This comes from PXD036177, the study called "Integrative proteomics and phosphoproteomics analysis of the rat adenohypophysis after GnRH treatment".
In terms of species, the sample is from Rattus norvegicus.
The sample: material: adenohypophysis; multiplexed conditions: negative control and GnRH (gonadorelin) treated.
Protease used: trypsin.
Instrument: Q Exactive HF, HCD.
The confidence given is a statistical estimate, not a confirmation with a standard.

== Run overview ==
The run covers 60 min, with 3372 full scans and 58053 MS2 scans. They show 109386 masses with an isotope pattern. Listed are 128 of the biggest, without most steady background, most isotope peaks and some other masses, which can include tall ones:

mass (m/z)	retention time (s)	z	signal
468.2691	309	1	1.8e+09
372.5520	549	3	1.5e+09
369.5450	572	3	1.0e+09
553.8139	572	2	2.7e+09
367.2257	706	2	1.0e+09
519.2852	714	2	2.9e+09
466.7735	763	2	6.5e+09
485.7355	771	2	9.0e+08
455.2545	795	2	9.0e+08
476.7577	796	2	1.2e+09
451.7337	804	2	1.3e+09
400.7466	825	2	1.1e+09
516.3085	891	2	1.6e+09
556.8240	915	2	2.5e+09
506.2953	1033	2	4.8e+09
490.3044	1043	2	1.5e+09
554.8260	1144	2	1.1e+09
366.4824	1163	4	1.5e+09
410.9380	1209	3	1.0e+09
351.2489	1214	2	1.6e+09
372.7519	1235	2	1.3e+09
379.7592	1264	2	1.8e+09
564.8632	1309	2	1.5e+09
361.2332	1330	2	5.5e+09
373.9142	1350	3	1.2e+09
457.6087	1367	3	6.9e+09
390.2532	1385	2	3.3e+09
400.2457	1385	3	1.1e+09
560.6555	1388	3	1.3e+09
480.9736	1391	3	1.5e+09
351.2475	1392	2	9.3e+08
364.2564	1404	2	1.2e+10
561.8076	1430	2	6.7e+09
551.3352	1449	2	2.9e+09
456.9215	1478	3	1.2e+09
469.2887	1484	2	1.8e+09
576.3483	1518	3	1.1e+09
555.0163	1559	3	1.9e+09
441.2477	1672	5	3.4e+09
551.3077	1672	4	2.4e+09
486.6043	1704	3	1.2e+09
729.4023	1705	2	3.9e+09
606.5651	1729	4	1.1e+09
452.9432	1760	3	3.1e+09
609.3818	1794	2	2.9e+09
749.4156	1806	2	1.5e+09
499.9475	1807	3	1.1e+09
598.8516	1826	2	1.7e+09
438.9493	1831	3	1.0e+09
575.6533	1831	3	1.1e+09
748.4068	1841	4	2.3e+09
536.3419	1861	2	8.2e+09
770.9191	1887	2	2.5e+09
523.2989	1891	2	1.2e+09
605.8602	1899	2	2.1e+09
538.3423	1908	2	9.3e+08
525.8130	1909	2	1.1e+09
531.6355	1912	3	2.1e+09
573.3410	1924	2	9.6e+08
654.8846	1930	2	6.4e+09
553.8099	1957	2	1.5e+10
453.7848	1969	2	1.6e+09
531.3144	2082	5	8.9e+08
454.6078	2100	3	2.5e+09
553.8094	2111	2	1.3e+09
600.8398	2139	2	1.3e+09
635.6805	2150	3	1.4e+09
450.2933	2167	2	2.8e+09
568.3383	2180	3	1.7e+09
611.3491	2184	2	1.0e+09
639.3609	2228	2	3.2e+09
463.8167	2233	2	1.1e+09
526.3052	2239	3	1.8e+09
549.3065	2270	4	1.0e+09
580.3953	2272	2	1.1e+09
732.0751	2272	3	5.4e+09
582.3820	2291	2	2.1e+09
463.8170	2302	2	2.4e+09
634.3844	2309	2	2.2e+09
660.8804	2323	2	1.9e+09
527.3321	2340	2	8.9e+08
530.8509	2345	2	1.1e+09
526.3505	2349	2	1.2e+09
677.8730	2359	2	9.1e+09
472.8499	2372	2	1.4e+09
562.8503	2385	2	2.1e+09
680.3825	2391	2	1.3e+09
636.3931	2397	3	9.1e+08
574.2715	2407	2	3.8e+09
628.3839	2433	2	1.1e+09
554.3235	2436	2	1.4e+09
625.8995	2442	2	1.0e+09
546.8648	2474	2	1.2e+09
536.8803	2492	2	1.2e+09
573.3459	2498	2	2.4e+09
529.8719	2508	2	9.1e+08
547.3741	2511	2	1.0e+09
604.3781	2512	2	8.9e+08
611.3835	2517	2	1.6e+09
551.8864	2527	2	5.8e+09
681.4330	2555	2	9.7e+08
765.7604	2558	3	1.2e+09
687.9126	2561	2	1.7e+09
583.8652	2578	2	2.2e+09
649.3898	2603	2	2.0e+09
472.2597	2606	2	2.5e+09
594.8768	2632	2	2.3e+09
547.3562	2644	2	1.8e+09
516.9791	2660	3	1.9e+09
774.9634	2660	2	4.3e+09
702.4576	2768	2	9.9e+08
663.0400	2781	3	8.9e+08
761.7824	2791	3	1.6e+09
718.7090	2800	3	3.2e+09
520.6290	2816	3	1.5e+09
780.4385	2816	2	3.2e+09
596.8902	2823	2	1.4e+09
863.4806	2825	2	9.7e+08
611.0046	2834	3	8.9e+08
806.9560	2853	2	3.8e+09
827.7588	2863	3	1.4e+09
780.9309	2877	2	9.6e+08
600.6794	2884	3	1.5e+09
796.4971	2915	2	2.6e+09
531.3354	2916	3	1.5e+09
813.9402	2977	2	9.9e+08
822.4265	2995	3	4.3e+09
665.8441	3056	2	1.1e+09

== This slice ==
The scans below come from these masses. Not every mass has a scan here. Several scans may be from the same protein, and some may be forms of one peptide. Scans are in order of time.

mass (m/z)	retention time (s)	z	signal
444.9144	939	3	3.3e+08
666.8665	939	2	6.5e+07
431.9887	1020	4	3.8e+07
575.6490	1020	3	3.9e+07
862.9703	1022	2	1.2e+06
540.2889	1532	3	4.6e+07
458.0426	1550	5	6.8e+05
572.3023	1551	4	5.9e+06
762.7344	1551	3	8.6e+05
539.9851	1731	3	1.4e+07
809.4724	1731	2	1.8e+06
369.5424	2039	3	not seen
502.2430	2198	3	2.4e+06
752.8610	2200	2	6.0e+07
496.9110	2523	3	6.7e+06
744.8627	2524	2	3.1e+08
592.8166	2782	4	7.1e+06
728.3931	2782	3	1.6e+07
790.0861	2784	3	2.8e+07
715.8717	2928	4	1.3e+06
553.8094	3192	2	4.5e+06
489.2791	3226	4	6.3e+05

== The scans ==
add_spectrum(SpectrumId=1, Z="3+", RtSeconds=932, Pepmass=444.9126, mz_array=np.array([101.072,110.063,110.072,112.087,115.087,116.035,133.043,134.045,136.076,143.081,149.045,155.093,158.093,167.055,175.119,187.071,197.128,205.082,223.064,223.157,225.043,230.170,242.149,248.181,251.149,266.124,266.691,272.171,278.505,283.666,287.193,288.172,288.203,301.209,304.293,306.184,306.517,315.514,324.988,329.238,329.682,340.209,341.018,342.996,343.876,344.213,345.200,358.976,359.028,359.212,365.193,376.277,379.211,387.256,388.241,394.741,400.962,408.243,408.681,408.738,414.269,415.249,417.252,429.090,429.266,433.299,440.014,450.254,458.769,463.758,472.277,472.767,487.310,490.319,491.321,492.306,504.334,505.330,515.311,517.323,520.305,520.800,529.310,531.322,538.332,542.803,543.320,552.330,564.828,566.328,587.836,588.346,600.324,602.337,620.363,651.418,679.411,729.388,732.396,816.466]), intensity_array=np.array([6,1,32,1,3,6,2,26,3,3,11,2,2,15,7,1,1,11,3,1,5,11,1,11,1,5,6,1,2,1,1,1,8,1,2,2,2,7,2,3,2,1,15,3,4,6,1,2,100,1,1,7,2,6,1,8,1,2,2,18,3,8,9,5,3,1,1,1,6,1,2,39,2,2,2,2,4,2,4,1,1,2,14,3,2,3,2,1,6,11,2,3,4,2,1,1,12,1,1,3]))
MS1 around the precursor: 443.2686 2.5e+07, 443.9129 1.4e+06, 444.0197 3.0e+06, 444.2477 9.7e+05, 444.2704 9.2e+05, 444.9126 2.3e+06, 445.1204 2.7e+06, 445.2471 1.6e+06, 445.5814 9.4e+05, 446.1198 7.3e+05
Peak labels: 134.045 y1 +D; 205.082 y2 +A; 301.209 b1 +(tmt)-A; 429.266 b2 +Q; 566.328 b3 +H; 283.666 b3++; 679.411 b4 +L; 340.209 b4++; 816.466 b5 +H; 408.738 b5++; 472.767 b6++ +Q; 529.310 b7++ +L; 564.828 b8++ +A; 116.035 y1-H2O; 187.071 y2-H2O; 463.758 b6-H2O++; 520.305 b7-H2O++; 520.800 b7-NH3++; 538.332 a3; 651.418 a4; 379.211 int QHL; 101.072 imm. Q; 110.072 imm. H; 230.170 tag ion
Ranked matches: {"(tmt)-AQHLHQLAAD": "firm"}

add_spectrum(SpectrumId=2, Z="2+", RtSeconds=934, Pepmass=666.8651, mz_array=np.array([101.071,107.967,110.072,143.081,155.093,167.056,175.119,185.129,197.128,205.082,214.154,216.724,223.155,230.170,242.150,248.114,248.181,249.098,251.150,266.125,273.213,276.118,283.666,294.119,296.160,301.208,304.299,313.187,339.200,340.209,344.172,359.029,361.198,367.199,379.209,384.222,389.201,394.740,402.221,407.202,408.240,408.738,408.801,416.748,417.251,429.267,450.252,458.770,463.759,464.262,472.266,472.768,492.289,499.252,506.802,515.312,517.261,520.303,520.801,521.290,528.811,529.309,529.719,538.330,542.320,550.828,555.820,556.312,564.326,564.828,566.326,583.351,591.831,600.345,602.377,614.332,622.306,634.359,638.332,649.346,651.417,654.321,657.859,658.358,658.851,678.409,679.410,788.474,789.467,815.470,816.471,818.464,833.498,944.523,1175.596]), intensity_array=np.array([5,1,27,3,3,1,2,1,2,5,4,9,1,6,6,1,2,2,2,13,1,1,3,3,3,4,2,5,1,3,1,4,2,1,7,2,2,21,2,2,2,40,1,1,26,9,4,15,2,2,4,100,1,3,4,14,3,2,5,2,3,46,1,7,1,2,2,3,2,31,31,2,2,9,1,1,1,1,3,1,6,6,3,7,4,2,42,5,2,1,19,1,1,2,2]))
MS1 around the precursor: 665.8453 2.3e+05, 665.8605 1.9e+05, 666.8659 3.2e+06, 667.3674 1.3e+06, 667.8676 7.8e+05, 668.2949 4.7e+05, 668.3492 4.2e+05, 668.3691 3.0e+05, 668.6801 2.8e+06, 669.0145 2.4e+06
The same neutral mass as scan 1, in a different charge state and at about the same time. Recurring here: that scan's b3, b4, b5, b5++, b6++, b7++, b8++ and y2.
Peak labels: 205.082 y2 +AD; 276.118 y3 +A; 389.201 y4 +L; 517.261 y5 +Q; 654.321 y6 +H; 301.208 b1 +(tmt)-A; 429.267 b2 +Q; 566.326 b3 +H; 679.410 b4 +L; 816.471 b5 +H; 408.738 b5++; 944.523 b6 +Q; 472.768 b6++; 529.309 b7++ +L; 564.828 b8++ +A; 600.345 b9++ +A; 499.252 y5-H2O; 463.759 b6-H2O++; 520.303 b7-H2O++; 520.801 b7-NH3++; 555.820 b8-H2O++; 556.312 b8-NH3++; 591.831 b9-NH3++; 273.213 a1; 538.330 a3; 651.417 a4; 788.474 a5; 657.859 precursor-H2O++; 658.358 precursor-NH3++; 143.081 int AA; 185.129 int LA; 214.154 int QL-CO; 223.155 int HL-CO; 242.150 int QL; 251.150 int HL; 266.125 int QH; 313.187 int QLA; 379.209 int QHL; 384.222 int QLAA; 101.071 imm. Q; 110.072 imm. H; 230.170 tag ion
Ranked matches: {"(tmt)-AQHLHQLAAD": "firm"}

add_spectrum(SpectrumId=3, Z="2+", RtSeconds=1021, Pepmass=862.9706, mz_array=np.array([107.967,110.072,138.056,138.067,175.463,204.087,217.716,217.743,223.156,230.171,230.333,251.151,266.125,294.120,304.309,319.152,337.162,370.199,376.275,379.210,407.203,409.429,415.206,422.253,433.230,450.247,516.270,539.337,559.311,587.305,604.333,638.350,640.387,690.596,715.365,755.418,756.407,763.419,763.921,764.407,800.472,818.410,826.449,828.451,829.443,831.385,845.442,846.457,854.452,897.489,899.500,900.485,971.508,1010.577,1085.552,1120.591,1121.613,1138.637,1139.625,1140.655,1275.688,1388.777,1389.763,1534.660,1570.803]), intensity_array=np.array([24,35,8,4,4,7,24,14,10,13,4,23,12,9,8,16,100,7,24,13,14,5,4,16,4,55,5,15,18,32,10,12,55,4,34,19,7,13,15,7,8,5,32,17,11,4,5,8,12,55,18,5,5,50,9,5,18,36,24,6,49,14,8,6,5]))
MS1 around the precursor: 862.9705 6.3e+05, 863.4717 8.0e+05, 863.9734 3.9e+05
Peak labels: 376.275 y1 +K(tmt); 539.337 y2 +Y; 640.387 y3 +T; 755.418 y4 +D; 826.449 y5 +A; 897.489 y6 +A; 1010.577 y7 +L; 1138.637 y8 +Q; 1275.688 y9 +H; 638.350 y9++; 1388.777 y10 +L; 763.419 y11++ +H; 337.162 b3 +AQH; 450.247 b4 +L; 587.305 b5 +H; 715.365 b6 +Q; 828.451 b7 +L; 1085.552 b10 +AAD; 1121.613 y8-NH3; 319.152 b3-H2O; 422.253 a4; 559.311 a5; 854.452 precursor-NH3++; 223.156 int HL-CO; 251.151 int HL; 266.125 int QH; 379.210 int QHL; 516.270 int QHLH; 110.072 imm. H; 230.171 tag ion; 763.921 y11++ isotope
Ranked matches: {"AQHLHQLAADTYK(tmt)": "firm"}

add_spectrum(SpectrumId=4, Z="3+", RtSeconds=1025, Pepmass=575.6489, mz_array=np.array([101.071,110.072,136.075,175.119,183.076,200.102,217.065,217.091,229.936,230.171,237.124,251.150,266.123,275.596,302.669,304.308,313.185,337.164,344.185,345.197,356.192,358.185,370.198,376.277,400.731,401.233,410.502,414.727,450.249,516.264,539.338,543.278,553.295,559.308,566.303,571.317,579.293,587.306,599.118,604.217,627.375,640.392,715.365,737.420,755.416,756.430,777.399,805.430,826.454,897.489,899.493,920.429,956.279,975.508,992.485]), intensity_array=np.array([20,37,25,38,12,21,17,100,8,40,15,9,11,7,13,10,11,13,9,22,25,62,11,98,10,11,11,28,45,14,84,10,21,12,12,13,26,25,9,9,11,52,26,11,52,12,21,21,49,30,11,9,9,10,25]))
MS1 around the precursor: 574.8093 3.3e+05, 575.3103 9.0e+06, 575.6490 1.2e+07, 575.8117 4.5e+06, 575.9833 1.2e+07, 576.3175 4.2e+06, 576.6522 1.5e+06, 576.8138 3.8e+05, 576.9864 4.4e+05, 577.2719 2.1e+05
The same neutral mass as scan 3, at another charge and at about the same time. Shared peaks include scan 3's b5, b6, y1, y2, y3, y4, y5 and y6.
Peak labels: 376.277 y1 +K(tmt); 539.338 y2 +Y; 640.392 y3 +T; 755.416 y4 +D; 826.454 y5 +A; 897.489 y6 +A; 200.102 b2 +AQ; 337.164 b3 +H; 450.249 b4 +L; 587.306 b5 +H; 715.365 b6 +Q; 358.185 b6++; 414.727 b7++ +L; 899.493 b8 +A; 543.278 b10++ +AD; 183.076 b2-NH3; 559.308 a5; 251.150 int HL; 266.123 int QH; 313.185 int QLA; 101.071 imm. Q; 110.072 imm. H; 136.075 imm. Y; 230.171 tag ion
Ranked matches: {"AQHLHQLAADTYK(tmt)": "firm"}

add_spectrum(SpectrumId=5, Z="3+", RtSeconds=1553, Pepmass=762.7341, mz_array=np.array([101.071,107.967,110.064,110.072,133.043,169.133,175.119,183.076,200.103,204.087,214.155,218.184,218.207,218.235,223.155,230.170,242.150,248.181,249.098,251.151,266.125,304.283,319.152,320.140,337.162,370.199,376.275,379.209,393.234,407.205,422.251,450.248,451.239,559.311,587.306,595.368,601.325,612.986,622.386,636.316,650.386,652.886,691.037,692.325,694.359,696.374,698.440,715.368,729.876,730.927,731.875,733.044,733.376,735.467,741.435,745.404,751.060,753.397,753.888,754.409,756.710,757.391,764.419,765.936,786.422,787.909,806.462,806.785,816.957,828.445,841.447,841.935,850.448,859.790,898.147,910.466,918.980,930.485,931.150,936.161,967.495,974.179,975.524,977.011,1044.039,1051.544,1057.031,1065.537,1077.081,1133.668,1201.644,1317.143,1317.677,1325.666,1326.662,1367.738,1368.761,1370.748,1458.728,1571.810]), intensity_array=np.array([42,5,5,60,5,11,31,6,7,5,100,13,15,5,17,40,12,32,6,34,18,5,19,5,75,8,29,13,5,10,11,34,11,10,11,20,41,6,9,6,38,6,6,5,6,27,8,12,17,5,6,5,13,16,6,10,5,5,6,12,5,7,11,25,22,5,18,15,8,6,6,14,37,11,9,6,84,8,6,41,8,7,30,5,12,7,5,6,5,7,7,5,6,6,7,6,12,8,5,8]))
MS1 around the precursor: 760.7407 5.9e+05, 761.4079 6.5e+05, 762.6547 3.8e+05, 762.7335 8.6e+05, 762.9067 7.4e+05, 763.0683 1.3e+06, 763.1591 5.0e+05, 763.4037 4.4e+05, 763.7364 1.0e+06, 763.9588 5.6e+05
Compared with scan 3, this peptide measures about 561.25 Da heavier. The peaks in common include that scan's b3, b4, b5, b6 and b7. Moved by the same mass, divided by the ion's charge: scan 3's y3 to 1201.644 (y7 here), y6 to 1458.728 (y10 here), y7 to 1571.810 (y11 here), y9++ to 918.980 (y13++ here), y11++ to 1044.039 (y15++ here).
Peak labels: 175.119 y1 +R; 451.239 y3 +FE; 1201.644 y7; 601.325 y7++; 694.359 y9++ +AD; 1458.728 y10 +A; 729.876 y10++; 1571.810 y11 +L; 786.422 y11++; 850.448 y12++ +Q; 918.980 y13++ +H; 975.524 y14++ +L; 1044.039 y15++ +H; 200.103 b2 +AQ; 337.162 b3 +H; 450.248 b4 +L; 587.306 b5 +H; 715.368 b6 +Q; 828.445 b7 +L; 841.447 y12-H2O++; 841.935 y12-NH3++; 910.466 y13-NH3++; 183.076 b2-NH3; 319.152 b3-H2O; 320.140 b3-NH3; 422.251 a4; 559.311 a5; 379.209 int QHL; 101.071 imm. Q; 110.072 imm. H; 230.170 tag ion
Ranked matches: {"AQHLHQLAADTYK(tmt)EFER": "firm"}

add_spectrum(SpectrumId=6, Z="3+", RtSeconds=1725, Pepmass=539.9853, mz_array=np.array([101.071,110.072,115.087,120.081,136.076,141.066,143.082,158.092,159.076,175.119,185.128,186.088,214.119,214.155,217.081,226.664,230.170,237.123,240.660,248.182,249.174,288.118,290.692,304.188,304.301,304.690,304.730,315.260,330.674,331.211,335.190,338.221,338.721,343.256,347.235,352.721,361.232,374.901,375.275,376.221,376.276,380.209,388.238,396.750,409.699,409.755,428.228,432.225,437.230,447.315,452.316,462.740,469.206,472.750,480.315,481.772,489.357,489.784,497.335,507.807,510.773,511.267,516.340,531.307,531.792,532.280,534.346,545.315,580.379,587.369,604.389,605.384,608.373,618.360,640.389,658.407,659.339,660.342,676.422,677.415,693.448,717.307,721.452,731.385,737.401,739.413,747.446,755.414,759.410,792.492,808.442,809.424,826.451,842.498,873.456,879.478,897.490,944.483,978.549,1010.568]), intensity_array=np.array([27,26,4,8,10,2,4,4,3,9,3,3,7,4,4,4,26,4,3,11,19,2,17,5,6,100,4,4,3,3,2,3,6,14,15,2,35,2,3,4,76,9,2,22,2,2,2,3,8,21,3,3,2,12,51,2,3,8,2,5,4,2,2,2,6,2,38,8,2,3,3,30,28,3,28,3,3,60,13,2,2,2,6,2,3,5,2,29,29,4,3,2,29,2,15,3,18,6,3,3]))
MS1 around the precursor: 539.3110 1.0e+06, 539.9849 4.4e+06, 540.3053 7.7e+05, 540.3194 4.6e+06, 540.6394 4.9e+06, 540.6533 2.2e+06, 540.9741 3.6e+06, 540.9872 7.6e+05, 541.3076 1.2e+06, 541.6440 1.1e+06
Against scan 4, the neutral mass is about 106.99 Da lighter. Recurring here: that scan's y1, y3, y4, y5 and y6. Shifted by that mass, divided by the ion's charge: scan 4's b4 to 343.256 (b1 here), b5 to 480.315 (b2 here), b6 to 608.373 (b3 here), b6++ to 304.690 (b3++ here), b7++ to 361.232 (b4++ here).
Peak labels: 376.276 y1 +K(tmt); 640.389 y3 +TY; 755.414 y4 +D; 826.451 y5 +A; 897.490 y6 +A; 1010.568 y7 +L; 343.256 b1 +(tmt)-L; 480.315 b2 +H; 240.660 b2++; 608.373 b3 +Q; 304.690 b3++; 721.452 b4 +L; 361.232 b4++; 792.492 b5 +A; 396.750 b5++; 978.549 b7 +AD; 489.784 b7++; 737.401 y4-H2O; 808.442 y5-H2O; 809.424 y5-NH3; 879.478 y6-H2O; 352.721 b4-NH3++; 388.238 b5-NH3++; 531.307 b8-H2O++; 531.792 b8-NH3++; 315.260 a1; 452.316 a2; 580.379 a3; 115.087 int AA-CO; 143.082 int AA; 185.128 int LA; 217.081 int DT; 288.118 int ADT; 101.071 imm. Q; 110.072 imm. H; 136.076 imm. Y; 230.170 tag ion
Ranked matches: {"(tmt)-LHQLAADTYK(tmt)": "firm"}

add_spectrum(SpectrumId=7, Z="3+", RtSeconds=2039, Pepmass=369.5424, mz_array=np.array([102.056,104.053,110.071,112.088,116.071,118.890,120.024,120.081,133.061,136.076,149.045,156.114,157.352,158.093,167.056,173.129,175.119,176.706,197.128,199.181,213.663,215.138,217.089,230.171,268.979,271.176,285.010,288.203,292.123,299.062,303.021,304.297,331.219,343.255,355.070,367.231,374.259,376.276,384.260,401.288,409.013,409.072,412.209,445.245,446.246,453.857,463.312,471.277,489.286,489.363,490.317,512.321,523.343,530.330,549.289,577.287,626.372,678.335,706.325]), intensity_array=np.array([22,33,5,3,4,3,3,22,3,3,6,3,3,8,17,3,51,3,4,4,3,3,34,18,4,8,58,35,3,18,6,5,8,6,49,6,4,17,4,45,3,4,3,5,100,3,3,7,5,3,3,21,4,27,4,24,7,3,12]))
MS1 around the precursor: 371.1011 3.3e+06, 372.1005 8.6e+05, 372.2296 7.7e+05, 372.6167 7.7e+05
Peak labels: 175.119 y1 +R; 288.203 y2 +L; 401.288 y3 +L; 530.330 y4 +E; 331.219 b1 +(tmt)-T; 446.246 b2 +D; 577.287 b3 +M; 706.325 b4 +E; 158.093 y1-NH3; 271.176 y2-NH3; 384.260 y3-NH3; 512.321 y4-H2O; 549.289 a3; 678.335 a4; 102.056 imm. E; 104.053 imm. M; 112.088 imm. R-NH3; 230.171 tag ion
Ranked matches: {"(tmt)-TDMELLR": "firm"}

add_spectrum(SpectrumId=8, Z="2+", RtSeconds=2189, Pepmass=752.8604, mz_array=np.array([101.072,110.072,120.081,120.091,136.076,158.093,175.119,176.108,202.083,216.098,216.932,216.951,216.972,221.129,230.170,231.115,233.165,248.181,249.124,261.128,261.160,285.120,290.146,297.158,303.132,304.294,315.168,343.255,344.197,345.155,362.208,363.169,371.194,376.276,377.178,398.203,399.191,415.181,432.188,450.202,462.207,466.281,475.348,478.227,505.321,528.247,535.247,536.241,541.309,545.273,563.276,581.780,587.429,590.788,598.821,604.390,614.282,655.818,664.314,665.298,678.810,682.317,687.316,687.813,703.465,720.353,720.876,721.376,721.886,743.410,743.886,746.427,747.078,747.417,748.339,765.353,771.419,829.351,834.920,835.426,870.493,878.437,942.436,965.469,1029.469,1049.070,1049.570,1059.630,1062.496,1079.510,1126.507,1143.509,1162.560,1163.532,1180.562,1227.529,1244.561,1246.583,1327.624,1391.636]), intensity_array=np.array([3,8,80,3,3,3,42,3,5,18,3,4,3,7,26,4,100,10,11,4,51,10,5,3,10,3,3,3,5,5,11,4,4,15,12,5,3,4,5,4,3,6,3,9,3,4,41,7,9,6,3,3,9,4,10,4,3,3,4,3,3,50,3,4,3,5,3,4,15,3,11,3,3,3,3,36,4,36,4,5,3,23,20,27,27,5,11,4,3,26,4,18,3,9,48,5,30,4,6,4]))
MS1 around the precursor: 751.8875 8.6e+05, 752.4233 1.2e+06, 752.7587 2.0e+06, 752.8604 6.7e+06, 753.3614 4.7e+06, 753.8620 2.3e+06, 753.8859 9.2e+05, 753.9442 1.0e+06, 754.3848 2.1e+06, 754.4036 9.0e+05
Peak labels: 175.119 y1 +R; 290.146 y2 +D; 377.178 y3 +S; 478.227 y4 +T; 535.247 y5 +G; 682.317 y6 +F; 829.351 y7 +M(ox); 415.181 y7++; 942.436 y8 +L; 1029.469 y9 +S; 1143.509 y10 +N; 1244.561 y11 +T; 1391.636 y12 +F; 261.160 b2 +IF; 362.208 b3 +T; 158.093 y1-NH3; 765.353 y7-CH4SO; 878.437 y8-CH4SO; 965.469 y9-CH4SO; 1079.510 y10-CH4SO; 1180.562 y11-CH4SO; 1227.529 y11-NH3; 1327.624 y12-CH4SO; 687.316 y12-H2O++; 344.197 b3-H2O; 545.273 b5-H2O; 233.165 a2; 202.083 int NS; 216.098 int TN; 221.129 int FT-CO; 231.115 int FT-H2O; 249.124 int FT; 261.128 int LM(ox); 285.120 int TNS-H2O; 297.158 int NSL-H2O; 303.132 int TNS; 315.168 int NSL; 345.155 int FTN-H2O; 363.169 int FTN; 450.202 int FTNS; 120.081 imm. F; 687.813 y12-H2O++ isotope
Ranked matches: {"IFTNSLM(ox)FGTSDR": "firm"}

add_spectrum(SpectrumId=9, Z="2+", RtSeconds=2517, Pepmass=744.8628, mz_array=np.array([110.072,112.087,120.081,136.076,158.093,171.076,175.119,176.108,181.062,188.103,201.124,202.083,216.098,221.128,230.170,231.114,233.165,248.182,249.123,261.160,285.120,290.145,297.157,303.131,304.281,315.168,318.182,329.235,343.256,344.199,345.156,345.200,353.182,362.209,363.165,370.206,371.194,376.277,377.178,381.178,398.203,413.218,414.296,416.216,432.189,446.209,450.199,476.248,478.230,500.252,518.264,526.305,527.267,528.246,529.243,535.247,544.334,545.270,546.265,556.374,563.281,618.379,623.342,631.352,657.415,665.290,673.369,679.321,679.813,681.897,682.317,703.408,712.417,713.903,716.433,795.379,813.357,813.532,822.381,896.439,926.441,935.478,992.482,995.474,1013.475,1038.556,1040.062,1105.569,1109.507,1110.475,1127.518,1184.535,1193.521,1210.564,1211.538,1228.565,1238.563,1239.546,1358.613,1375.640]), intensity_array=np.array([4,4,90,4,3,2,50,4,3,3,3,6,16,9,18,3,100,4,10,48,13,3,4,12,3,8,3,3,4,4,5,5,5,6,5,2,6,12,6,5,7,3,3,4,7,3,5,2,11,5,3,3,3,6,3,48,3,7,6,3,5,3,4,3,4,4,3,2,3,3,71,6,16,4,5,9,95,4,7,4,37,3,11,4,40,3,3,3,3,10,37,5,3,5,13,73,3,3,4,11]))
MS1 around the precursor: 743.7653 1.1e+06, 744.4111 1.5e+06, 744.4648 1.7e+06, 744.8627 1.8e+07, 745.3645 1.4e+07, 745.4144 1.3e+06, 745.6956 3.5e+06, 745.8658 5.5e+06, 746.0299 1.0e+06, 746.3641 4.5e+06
Compared with scan 8, the neutral mass is about 16.00 Da lighter. Shared peaks include scan 8's b2, b3, y1, y2, y3, y4, y5 and y6. Shifted by that mass: that scan's y7 to 813.357, y8 to 926.441, y9 to 1013.475, y10 to 1127.518, y11 to 1228.565.
Peak labels: 175.119 y1 +R; 290.145 y2 +D; 377.178 y3 +S; 478.230 y4 +T; 535.247 y5 +G; 682.317 y6 +F; 813.357 y7 +M; 926.441 y8 +L; 1013.475 y9 +S; 1127.518 y10 +N; 1228.565 y11 +T; 1375.640 y12 +F; 261.160 b2 +IF; 362.209 b3 +T; 476.248 b4 +N; 563.281 b5 +S; 158.093 y1-NH3; 665.290 y6-NH3; 1109.507 y10-H2O; 1210.564 y11-H2O; 1211.538 y11-NH3; 1358.613 y12-NH3; 679.321 y12-H2O++; 679.813 y12-NH3++; 344.199 b3-H2O; 545.270 b5-H2O; 233.165 a2; 188.103 int TN-CO; 201.124 int SL; 202.083 int NS; 216.098 int TN; 221.128 int FT-CO; 231.114 int FT-H2O; 249.123 int FT; 285.120 int TNS-H2O; 297.157 int NSL-H2O; 303.131 int TNS; 315.168 int NSL; 345.156 int FTN-H2O; 363.165 int FTN; 416.216 int TNSL; 446.209 int NSLM; 450.199 int FTNS; 112.087 imm. R-NH3; 120.081 imm. F
Ranked matches: {"IFTNSLMFGTSDR": "firm"}

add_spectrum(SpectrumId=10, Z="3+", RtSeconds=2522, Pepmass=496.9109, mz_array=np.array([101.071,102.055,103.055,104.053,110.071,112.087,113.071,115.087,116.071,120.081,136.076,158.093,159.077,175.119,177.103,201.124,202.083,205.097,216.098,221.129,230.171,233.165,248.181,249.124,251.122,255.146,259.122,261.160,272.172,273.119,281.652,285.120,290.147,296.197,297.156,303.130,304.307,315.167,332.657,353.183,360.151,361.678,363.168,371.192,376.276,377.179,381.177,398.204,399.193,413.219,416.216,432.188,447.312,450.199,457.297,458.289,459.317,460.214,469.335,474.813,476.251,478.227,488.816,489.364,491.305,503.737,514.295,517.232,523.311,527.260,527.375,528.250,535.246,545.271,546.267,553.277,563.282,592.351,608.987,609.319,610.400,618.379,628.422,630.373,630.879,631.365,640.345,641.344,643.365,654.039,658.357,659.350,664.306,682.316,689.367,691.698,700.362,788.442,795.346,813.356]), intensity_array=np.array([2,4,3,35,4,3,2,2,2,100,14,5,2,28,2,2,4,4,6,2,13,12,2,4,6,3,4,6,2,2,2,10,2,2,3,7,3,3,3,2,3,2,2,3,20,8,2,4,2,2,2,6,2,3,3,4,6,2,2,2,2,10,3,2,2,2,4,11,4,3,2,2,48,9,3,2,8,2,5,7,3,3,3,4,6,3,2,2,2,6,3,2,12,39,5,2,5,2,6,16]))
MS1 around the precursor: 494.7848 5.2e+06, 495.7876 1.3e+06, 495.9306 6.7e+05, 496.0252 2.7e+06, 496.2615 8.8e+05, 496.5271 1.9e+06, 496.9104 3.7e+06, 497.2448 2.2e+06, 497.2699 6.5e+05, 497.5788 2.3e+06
The same neutral mass as scan 9, in a different charge state and at about the same time. The peaks in common include scan 9's b5, y1, y2, y3, y4, y5, y6 and y7.
Peak labels: 175.119 y1 +R; 290.147 y2 +D; 377.179 y3 +S; 478.227 y4 +T; 535.246 y5 +G; 682.316 y6 +F; 813.356 y7 +M; 261.160 b2 +IF; 476.251 b4 +TN; 563.282 b5 +S; 158.093 y1-NH3; 273.119 y2-NH3; 360.151 y3-NH3; 460.214 y4-H2O; 517.232 y5-H2O; 259.122 y5-H2O++; 664.306 y6-H2O; 332.657 y6-H2O++; 795.346 y7-H2O; 545.271 b5-H2O; 658.357 b6-H2O; 233.165 a2; 159.077 int GT; 177.103 int FG-CO; 201.124 int SL; 202.083 int NS; 205.097 int FG; 216.098 int TN; 221.129 int FT-CO; 249.124 int FT; 285.120 int TNS-H2O; 297.156 int NSL-H2O; 303.130 int TNS; 315.167 int NSL; 363.168 int FTN; 416.216 int TNSL; 450.199 int FTNS; 104.053 imm. M; 112.087 imm. R-NH3; 120.081 imm. F
Ranked matches: {"IFTNSLMFGTSDR": "firm"}

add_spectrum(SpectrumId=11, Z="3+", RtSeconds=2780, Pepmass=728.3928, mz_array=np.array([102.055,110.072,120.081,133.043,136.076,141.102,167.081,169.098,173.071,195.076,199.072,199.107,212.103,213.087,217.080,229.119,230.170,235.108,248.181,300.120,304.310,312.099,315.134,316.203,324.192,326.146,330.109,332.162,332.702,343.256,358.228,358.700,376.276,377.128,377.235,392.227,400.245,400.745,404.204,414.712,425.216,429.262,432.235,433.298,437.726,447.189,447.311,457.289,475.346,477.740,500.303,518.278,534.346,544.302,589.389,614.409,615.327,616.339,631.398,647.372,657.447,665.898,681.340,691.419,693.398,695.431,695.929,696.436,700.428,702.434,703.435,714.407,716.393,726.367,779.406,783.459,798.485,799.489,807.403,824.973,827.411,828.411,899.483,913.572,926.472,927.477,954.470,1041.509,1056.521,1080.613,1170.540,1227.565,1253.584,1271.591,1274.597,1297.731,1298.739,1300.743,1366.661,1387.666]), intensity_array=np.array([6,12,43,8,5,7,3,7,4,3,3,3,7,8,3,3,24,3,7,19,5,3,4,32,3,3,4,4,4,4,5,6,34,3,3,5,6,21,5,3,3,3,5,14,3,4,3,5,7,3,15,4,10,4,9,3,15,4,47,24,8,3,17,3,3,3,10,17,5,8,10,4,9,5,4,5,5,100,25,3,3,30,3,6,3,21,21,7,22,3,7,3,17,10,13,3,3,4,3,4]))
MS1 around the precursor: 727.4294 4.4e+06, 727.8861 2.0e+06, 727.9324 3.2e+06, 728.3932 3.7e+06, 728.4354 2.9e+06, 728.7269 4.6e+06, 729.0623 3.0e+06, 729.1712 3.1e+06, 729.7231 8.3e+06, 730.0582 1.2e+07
Peak labels: 376.276 y1 +K(tmt); 433.298 y2 +G; 534.346 y3 +T; 631.398 y4 +P; 316.203 y4++; 702.434 y5 +A; 799.489 y6 +P; 400.245 y6++; 358.228 b1 +(tmt)-Q; 429.262 b2 +A; 500.303 b3 +A; 647.372 b4 +F; 807.403 b5 +C(cam); 954.470 b6 +F; 1041.509 b7 +S; 1170.540 b8 +E; 1271.591 b9 +T; 1253.584 b9-H2O; 1366.661 b10-H2O; 779.406 a5; 926.472 a6; 141.102 int PA-CO; 169.098 int PA; 199.072 int SE-H2O; 199.107 int PT; 217.080 int SE; 235.108 int FS; 102.055 imm. E; 120.081 imm. F; 133.043 imm. C(cam); 230.170 tag ion
Ranked matches: {"(tmt)-QAAFC(cam)FSETIPAPTGK(tmt)": "firm"}

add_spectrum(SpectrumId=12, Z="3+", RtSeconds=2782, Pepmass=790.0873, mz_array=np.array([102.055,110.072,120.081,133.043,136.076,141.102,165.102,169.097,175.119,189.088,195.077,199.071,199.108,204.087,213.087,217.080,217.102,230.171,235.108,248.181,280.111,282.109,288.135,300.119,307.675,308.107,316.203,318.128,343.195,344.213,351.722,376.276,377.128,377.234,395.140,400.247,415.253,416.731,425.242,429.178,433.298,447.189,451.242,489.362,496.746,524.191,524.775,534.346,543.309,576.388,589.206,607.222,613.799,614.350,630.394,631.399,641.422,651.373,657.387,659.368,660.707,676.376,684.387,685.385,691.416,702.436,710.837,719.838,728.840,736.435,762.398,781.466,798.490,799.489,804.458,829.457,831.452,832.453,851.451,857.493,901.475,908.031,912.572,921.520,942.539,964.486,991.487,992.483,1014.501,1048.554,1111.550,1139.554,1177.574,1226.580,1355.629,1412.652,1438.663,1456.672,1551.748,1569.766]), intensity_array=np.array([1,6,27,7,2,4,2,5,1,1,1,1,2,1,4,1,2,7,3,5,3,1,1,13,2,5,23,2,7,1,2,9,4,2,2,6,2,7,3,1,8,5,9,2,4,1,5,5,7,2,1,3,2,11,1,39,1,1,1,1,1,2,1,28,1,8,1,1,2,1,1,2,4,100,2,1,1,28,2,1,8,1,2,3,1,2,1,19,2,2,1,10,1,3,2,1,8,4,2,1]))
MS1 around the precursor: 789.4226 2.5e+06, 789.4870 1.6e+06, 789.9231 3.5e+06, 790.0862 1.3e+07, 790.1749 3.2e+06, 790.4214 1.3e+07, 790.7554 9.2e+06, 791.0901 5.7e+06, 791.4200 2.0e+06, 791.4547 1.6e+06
Against scan 11, the neutral mass is about 185.08 Da heavier. The two peak together, so the shorter may have broken off the longer in the ion source. Shared peaks include that scan's y1, y2, y3, y4, y4++, y5, y6 and y6++. Shifted by that mass: scan 11's b1 to 543.309 (b3 here), b2 to 614.350 (b4 here), b3 to 685.385 (b5 here), b4 to 832.453 (b6 here), b5 to 992.483 (b7 here).
Peak labels: 376.276 y1 +K(tmt); 433.298 y2 +G; 534.346 y3 +T; 631.399 y4 +P; 316.203 y4++; 702.436 y5 +A; 351.722 y5++; 799.489 y6 +P; 400.247 y6++; 912.572 y7 +I; 344.213 b1 +(tmt)-N; 415.253 b2 +A; 543.309 b3 +Q; 614.350 b4 +A; 685.385 b5 +A; 832.453 b6 +F; 992.483 b7 +C(cam); 1139.554 b8 +F; 1226.580 b9 +S; 1355.629 b10 +E; 1456.672 b11 +T; 1569.766 b12 +I; 1438.663 b11-H2O; 1551.748 b12-H2O; 657.387 a5; 804.458 a6; 964.486 a7; 141.102 int PA-CO; 169.097 int PA; 189.088 int SE-CO; 199.071 int SE-H2O; 199.108 int PT; 217.080 int SE; 235.108 int FS; 280.111 int FC(cam)-CO; 300.119 int SET-H2O; 308.107 int FC(cam); 318.128 int SET; 377.128 int C(cam)FS-H2O; 395.140 int C(cam)FS; 102.055 imm. E; 120.081 imm. F; 133.043 imm. C(cam); 230.171 tag ion
Ranked matches: {"(tmt)-NAQAAFC(cam)FSETIPAPTGK(tmt)": "firm"}

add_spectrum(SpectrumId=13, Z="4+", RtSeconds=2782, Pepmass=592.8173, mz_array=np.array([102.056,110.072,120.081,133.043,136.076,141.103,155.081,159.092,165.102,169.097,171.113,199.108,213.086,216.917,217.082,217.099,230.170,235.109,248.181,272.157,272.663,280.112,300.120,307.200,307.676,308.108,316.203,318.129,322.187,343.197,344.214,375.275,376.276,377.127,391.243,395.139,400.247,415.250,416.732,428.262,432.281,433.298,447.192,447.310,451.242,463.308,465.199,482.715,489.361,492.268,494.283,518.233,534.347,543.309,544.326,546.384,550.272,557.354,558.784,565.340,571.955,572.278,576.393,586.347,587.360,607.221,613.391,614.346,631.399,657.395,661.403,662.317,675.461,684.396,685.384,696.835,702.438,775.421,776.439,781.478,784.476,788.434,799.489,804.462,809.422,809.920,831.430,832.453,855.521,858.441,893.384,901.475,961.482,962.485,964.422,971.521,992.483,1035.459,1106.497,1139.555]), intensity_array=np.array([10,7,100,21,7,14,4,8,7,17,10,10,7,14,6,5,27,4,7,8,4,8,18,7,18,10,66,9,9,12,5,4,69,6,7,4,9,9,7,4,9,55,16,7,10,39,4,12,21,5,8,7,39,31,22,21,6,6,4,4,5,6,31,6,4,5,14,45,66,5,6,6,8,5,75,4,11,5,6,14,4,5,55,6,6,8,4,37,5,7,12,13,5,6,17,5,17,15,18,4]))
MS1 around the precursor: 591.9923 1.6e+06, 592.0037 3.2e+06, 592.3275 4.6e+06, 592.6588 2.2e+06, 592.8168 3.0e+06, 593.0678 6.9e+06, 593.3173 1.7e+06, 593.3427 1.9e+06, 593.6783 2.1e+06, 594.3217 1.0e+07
The same neutral mass as scan 12, in a different charge state and at about the same time. Shared peaks include scan 12's y1, y2, y3, y4, y4++, y5, y6 and y6++.
Peak labels: 376.276 y1 +K(tmt); 433.298 y2 +G; 534.347 y3 +T; 631.399 y4 +P; 316.203 y4++; 702.438 y5 +A; 799.489 y6 +P; 400.247 y6++; 344.214 b1 +(tmt)-N; 415.250 b2 +A; 543.309 b3 +Q; 614.346 b4 +A; 685.384 b5 +A; 832.453 b6 +F; 992.483 b7 +C(cam); 1139.555 b8 +F; 613.391 y4-H2O; 307.200 y4-H2O++; 781.478 y6-H2O; 391.243 y6-H2O++; 804.462 a6; 141.103 int PA-CO; 169.097 int PA; 171.113 int PT-CO; 199.108 int PT; 217.082 int SE; 217.099 int FS-H2O; 235.109 int FS; 280.112 int FC(cam)-CO; 300.120 int SET-H2O; 308.108 int FC(cam); 318.129 int SET; 377.127 int C(cam)FS-H2O; 395.139 int C(cam)FS; 465.199 int FSET; 102.056 imm. E; 120.081 imm. F; 133.043 imm. C(cam); 230.170 tag ion
Ranked matches: {"(tmt)-NAQAAFC(cam)FSETIPAPTGK(tmt)": "firm"}

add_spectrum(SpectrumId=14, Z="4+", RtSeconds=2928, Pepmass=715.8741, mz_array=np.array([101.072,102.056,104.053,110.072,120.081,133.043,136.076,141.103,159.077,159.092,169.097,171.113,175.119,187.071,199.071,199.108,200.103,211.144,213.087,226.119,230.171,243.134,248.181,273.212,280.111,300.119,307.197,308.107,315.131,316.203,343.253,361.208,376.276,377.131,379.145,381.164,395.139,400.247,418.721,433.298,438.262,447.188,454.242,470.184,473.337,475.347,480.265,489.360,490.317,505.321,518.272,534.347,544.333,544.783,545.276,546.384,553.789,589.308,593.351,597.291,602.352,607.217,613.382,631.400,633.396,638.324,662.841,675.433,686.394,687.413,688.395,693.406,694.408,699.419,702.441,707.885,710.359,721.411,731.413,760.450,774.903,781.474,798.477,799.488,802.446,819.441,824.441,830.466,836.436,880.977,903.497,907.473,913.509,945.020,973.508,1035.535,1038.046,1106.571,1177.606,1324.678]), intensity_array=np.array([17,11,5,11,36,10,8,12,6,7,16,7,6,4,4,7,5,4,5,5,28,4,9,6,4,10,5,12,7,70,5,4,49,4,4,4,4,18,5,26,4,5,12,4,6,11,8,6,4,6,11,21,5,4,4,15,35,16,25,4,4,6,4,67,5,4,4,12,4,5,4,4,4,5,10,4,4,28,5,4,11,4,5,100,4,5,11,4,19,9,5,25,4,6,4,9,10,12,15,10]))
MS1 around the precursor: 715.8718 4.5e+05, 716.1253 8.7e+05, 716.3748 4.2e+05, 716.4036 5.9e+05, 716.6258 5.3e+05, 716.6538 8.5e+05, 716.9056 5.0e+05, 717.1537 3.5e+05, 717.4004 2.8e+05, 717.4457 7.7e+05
Against scan 13, this peptide measures about 492.23 Da heavier. The peaks in common include that scan's y1, y2, y3, y4, y4++, y5, y6 and y6++. Shifted by that mass: scan 13's b1 to 836.436 (b5 here), b2 to 907.473 (b6 here), b3 to 1035.535 (b7 here), b4 to 1106.571 (b8 here), b5 to 1177.606 (b9 here).
Peak labels: 376.276 y1 +K(tmt); 433.298 y2 +G; 534.347 y3 +T; 631.400 y4 +P; 316.203 y4++; 702.441 y5 +A; 799.488 y6 +P; 400.247 y6++; 480.265 b2 +(tmt)-YS; 593.351 b3 +I; 721.411 b4 +Q; 836.436 b5 +N(deam); 907.473 b6 +A; 1035.535 b7 +Q; 1106.571 b8 +A; 1177.606 b9 +A; 1324.678 b10 +F; 307.197 y4-H2O++; 781.474 y6-H2O; 141.103 int PA-CO; 159.077 int TG; 169.097 int PA; 171.113 int PT-CO; 187.071 int N(deam)A; 199.108 int PT; 200.103 int AQ; 211.144 int IP; 280.111 int FC(cam)-CO; 308.107 int FC(cam); 315.131 int QN(deam)A; 377.131 int C(cam)FS-H2O; 379.145 int AFC(cam); 395.139 int C(cam)FS; 101.072 imm. Q; 102.056 imm. E; 120.081 imm. F; 133.043 imm. C(cam); 136.076 imm. Y; 230.171 tag ion
Ranked matches: {"(tmt)-YSIQN(deam)AQAAFC(cam)FSETIPAPTGK(tmt)": "firm"}

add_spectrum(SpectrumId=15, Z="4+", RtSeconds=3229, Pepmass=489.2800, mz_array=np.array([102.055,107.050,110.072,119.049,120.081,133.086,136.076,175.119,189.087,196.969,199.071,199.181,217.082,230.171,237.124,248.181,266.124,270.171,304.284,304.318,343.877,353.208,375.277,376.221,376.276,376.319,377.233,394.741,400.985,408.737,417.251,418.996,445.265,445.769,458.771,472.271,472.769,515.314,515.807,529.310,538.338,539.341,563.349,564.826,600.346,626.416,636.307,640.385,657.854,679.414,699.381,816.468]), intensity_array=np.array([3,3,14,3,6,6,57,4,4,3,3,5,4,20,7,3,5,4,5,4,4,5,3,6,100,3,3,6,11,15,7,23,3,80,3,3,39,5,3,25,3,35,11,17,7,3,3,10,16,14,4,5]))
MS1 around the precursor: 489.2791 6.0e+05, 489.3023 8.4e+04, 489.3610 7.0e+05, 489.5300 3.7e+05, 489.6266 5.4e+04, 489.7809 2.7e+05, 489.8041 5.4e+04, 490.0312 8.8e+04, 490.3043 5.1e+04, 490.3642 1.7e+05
Compared with scan 3, this peptide measures about 229.16 Da heavier. Shared peaks include scan 3's y1, y2 and y3. Moved by the same mass: that scan's b4 to 679.414, b5 to 816.468.
Peak labels: 376.276 y1 +K(tmt); 539.341 y2 +Y; 270.171 y2++; 640.385 y3 +T; 679.414 b4; 816.468 b5 +H; 408.737 b5++; 472.769 b6++ +Q; 529.310 b7++ +L; 353.208 b7+++; 564.826 b8++ +A; 600.346 b9++ +A; 657.854 b10++ +D; 699.381 b11-H2O++; 189.087 int DT-CO; 199.071 int DT-H2O; 217.082 int DT; 266.124 int QH; 110.072 imm. H; 136.076 imm. Y; 230.171 tag ion
Ranked matches: {"(tmt)-AQHLHQLAADTYK(tmt)": "firm"}

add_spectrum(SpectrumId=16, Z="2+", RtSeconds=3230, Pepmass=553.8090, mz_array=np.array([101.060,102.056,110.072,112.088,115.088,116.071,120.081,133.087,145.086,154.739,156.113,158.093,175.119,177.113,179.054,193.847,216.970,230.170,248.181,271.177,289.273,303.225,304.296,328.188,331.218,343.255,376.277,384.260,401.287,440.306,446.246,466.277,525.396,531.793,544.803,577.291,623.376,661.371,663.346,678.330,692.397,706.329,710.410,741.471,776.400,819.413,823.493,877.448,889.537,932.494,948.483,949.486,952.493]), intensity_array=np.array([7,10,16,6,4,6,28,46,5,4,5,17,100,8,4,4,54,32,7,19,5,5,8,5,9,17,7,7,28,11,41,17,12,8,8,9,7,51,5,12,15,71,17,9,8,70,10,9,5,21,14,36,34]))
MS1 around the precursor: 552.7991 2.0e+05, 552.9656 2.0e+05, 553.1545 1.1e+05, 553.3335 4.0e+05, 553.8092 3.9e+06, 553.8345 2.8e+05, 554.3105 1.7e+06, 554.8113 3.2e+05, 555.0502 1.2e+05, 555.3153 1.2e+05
Same neutral mass as scan 7, in a different charge state, but 20 min later. The peaks in common include that scan's b1, b2, b3, b4, y1 and y3.
Peak labels: 175.119 y1 +R; 401.287 y3 +LL; 661.371 y5 +ME; 776.400 y6 +D; 331.218 b1 +(tmt)-T; 446.246 b2 +D; 577.291 b3 +M; 706.329 b4 +E; 819.413 b5 +L; 932.494 b6 +L; 158.093 y1-NH3; 271.177 y2-NH3; 384.260 y3-NH3; 303.225 a1; 678.330 a4; 544.803 precursor-H2O++; 102.056 imm. E; 112.088 imm. R-NH3; 230.170 tag ion
Ranked matches: {"(tmt)-TDMELLR": "firm"}

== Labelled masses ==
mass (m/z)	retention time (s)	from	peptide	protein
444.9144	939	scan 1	(tmt)-AQHLHQLAAD	Gh1
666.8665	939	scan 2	(tmt)-AQHLHQLAAD	Gh1
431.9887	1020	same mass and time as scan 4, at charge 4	AQHLHQLAADTYK(tmt)	Gh1
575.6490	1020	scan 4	AQHLHQLAADTYK(tmt)	Gh1
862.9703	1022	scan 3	AQHLHQLAADTYK(tmt)	Gh1
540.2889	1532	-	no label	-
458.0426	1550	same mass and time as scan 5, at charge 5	AQHLHQLAADTYK(tmt)EFER	Gh1
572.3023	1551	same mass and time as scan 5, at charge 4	AQHLHQLAADTYK(tmt)EFER	Gh1
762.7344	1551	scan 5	AQHLHQLAADTYK(tmt)EFER	Gh1
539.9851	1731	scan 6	(tmt)-LHQLAADTYK(tmt)	Gh1
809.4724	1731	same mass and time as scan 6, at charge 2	(tmt)-LHQLAADTYK(tmt)	Gh1
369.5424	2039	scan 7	(tmt)-TDMELLR	Gh1
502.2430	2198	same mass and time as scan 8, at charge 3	IFTNSLM(ox)FGTSDR	Gh1
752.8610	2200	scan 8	IFTNSLM(ox)FGTSDR	Gh1
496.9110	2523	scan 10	IFTNSLMFGTSDR	Gh1
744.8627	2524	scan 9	IFTNSLMFGTSDR	Gh1
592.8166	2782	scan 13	(tmt)-NAQAAFC(cam)FSETIPAPTGK(tmt)	Gh1
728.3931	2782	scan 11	(tmt)-QAAFC(cam)FSETIPAPTGK(tmt)	Gh1
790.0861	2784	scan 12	(tmt)-NAQAAFC(cam)FSETIPAPTGK(tmt)	Gh1
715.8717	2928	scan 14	(tmt)-YSIQN(deam)AQAAFC(cam)FSETIPAPTGK(tmt)	Gh1
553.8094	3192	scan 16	(tmt)-TDMELLR	Gh1
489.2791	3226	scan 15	(tmt)-AQHLHQLAADTYK(tmt)	Gh1

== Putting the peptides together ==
- Scans 1, 2, 3, 4, 5, 6, 7, 8, 9, 10, 11, 12, 13, 14, 15 and 16: 9 peptides of Somatotropin (Gh1, P01244). These scans cover residues 43-59, 68-89, 96-102 and 121-133 of its 216 residues.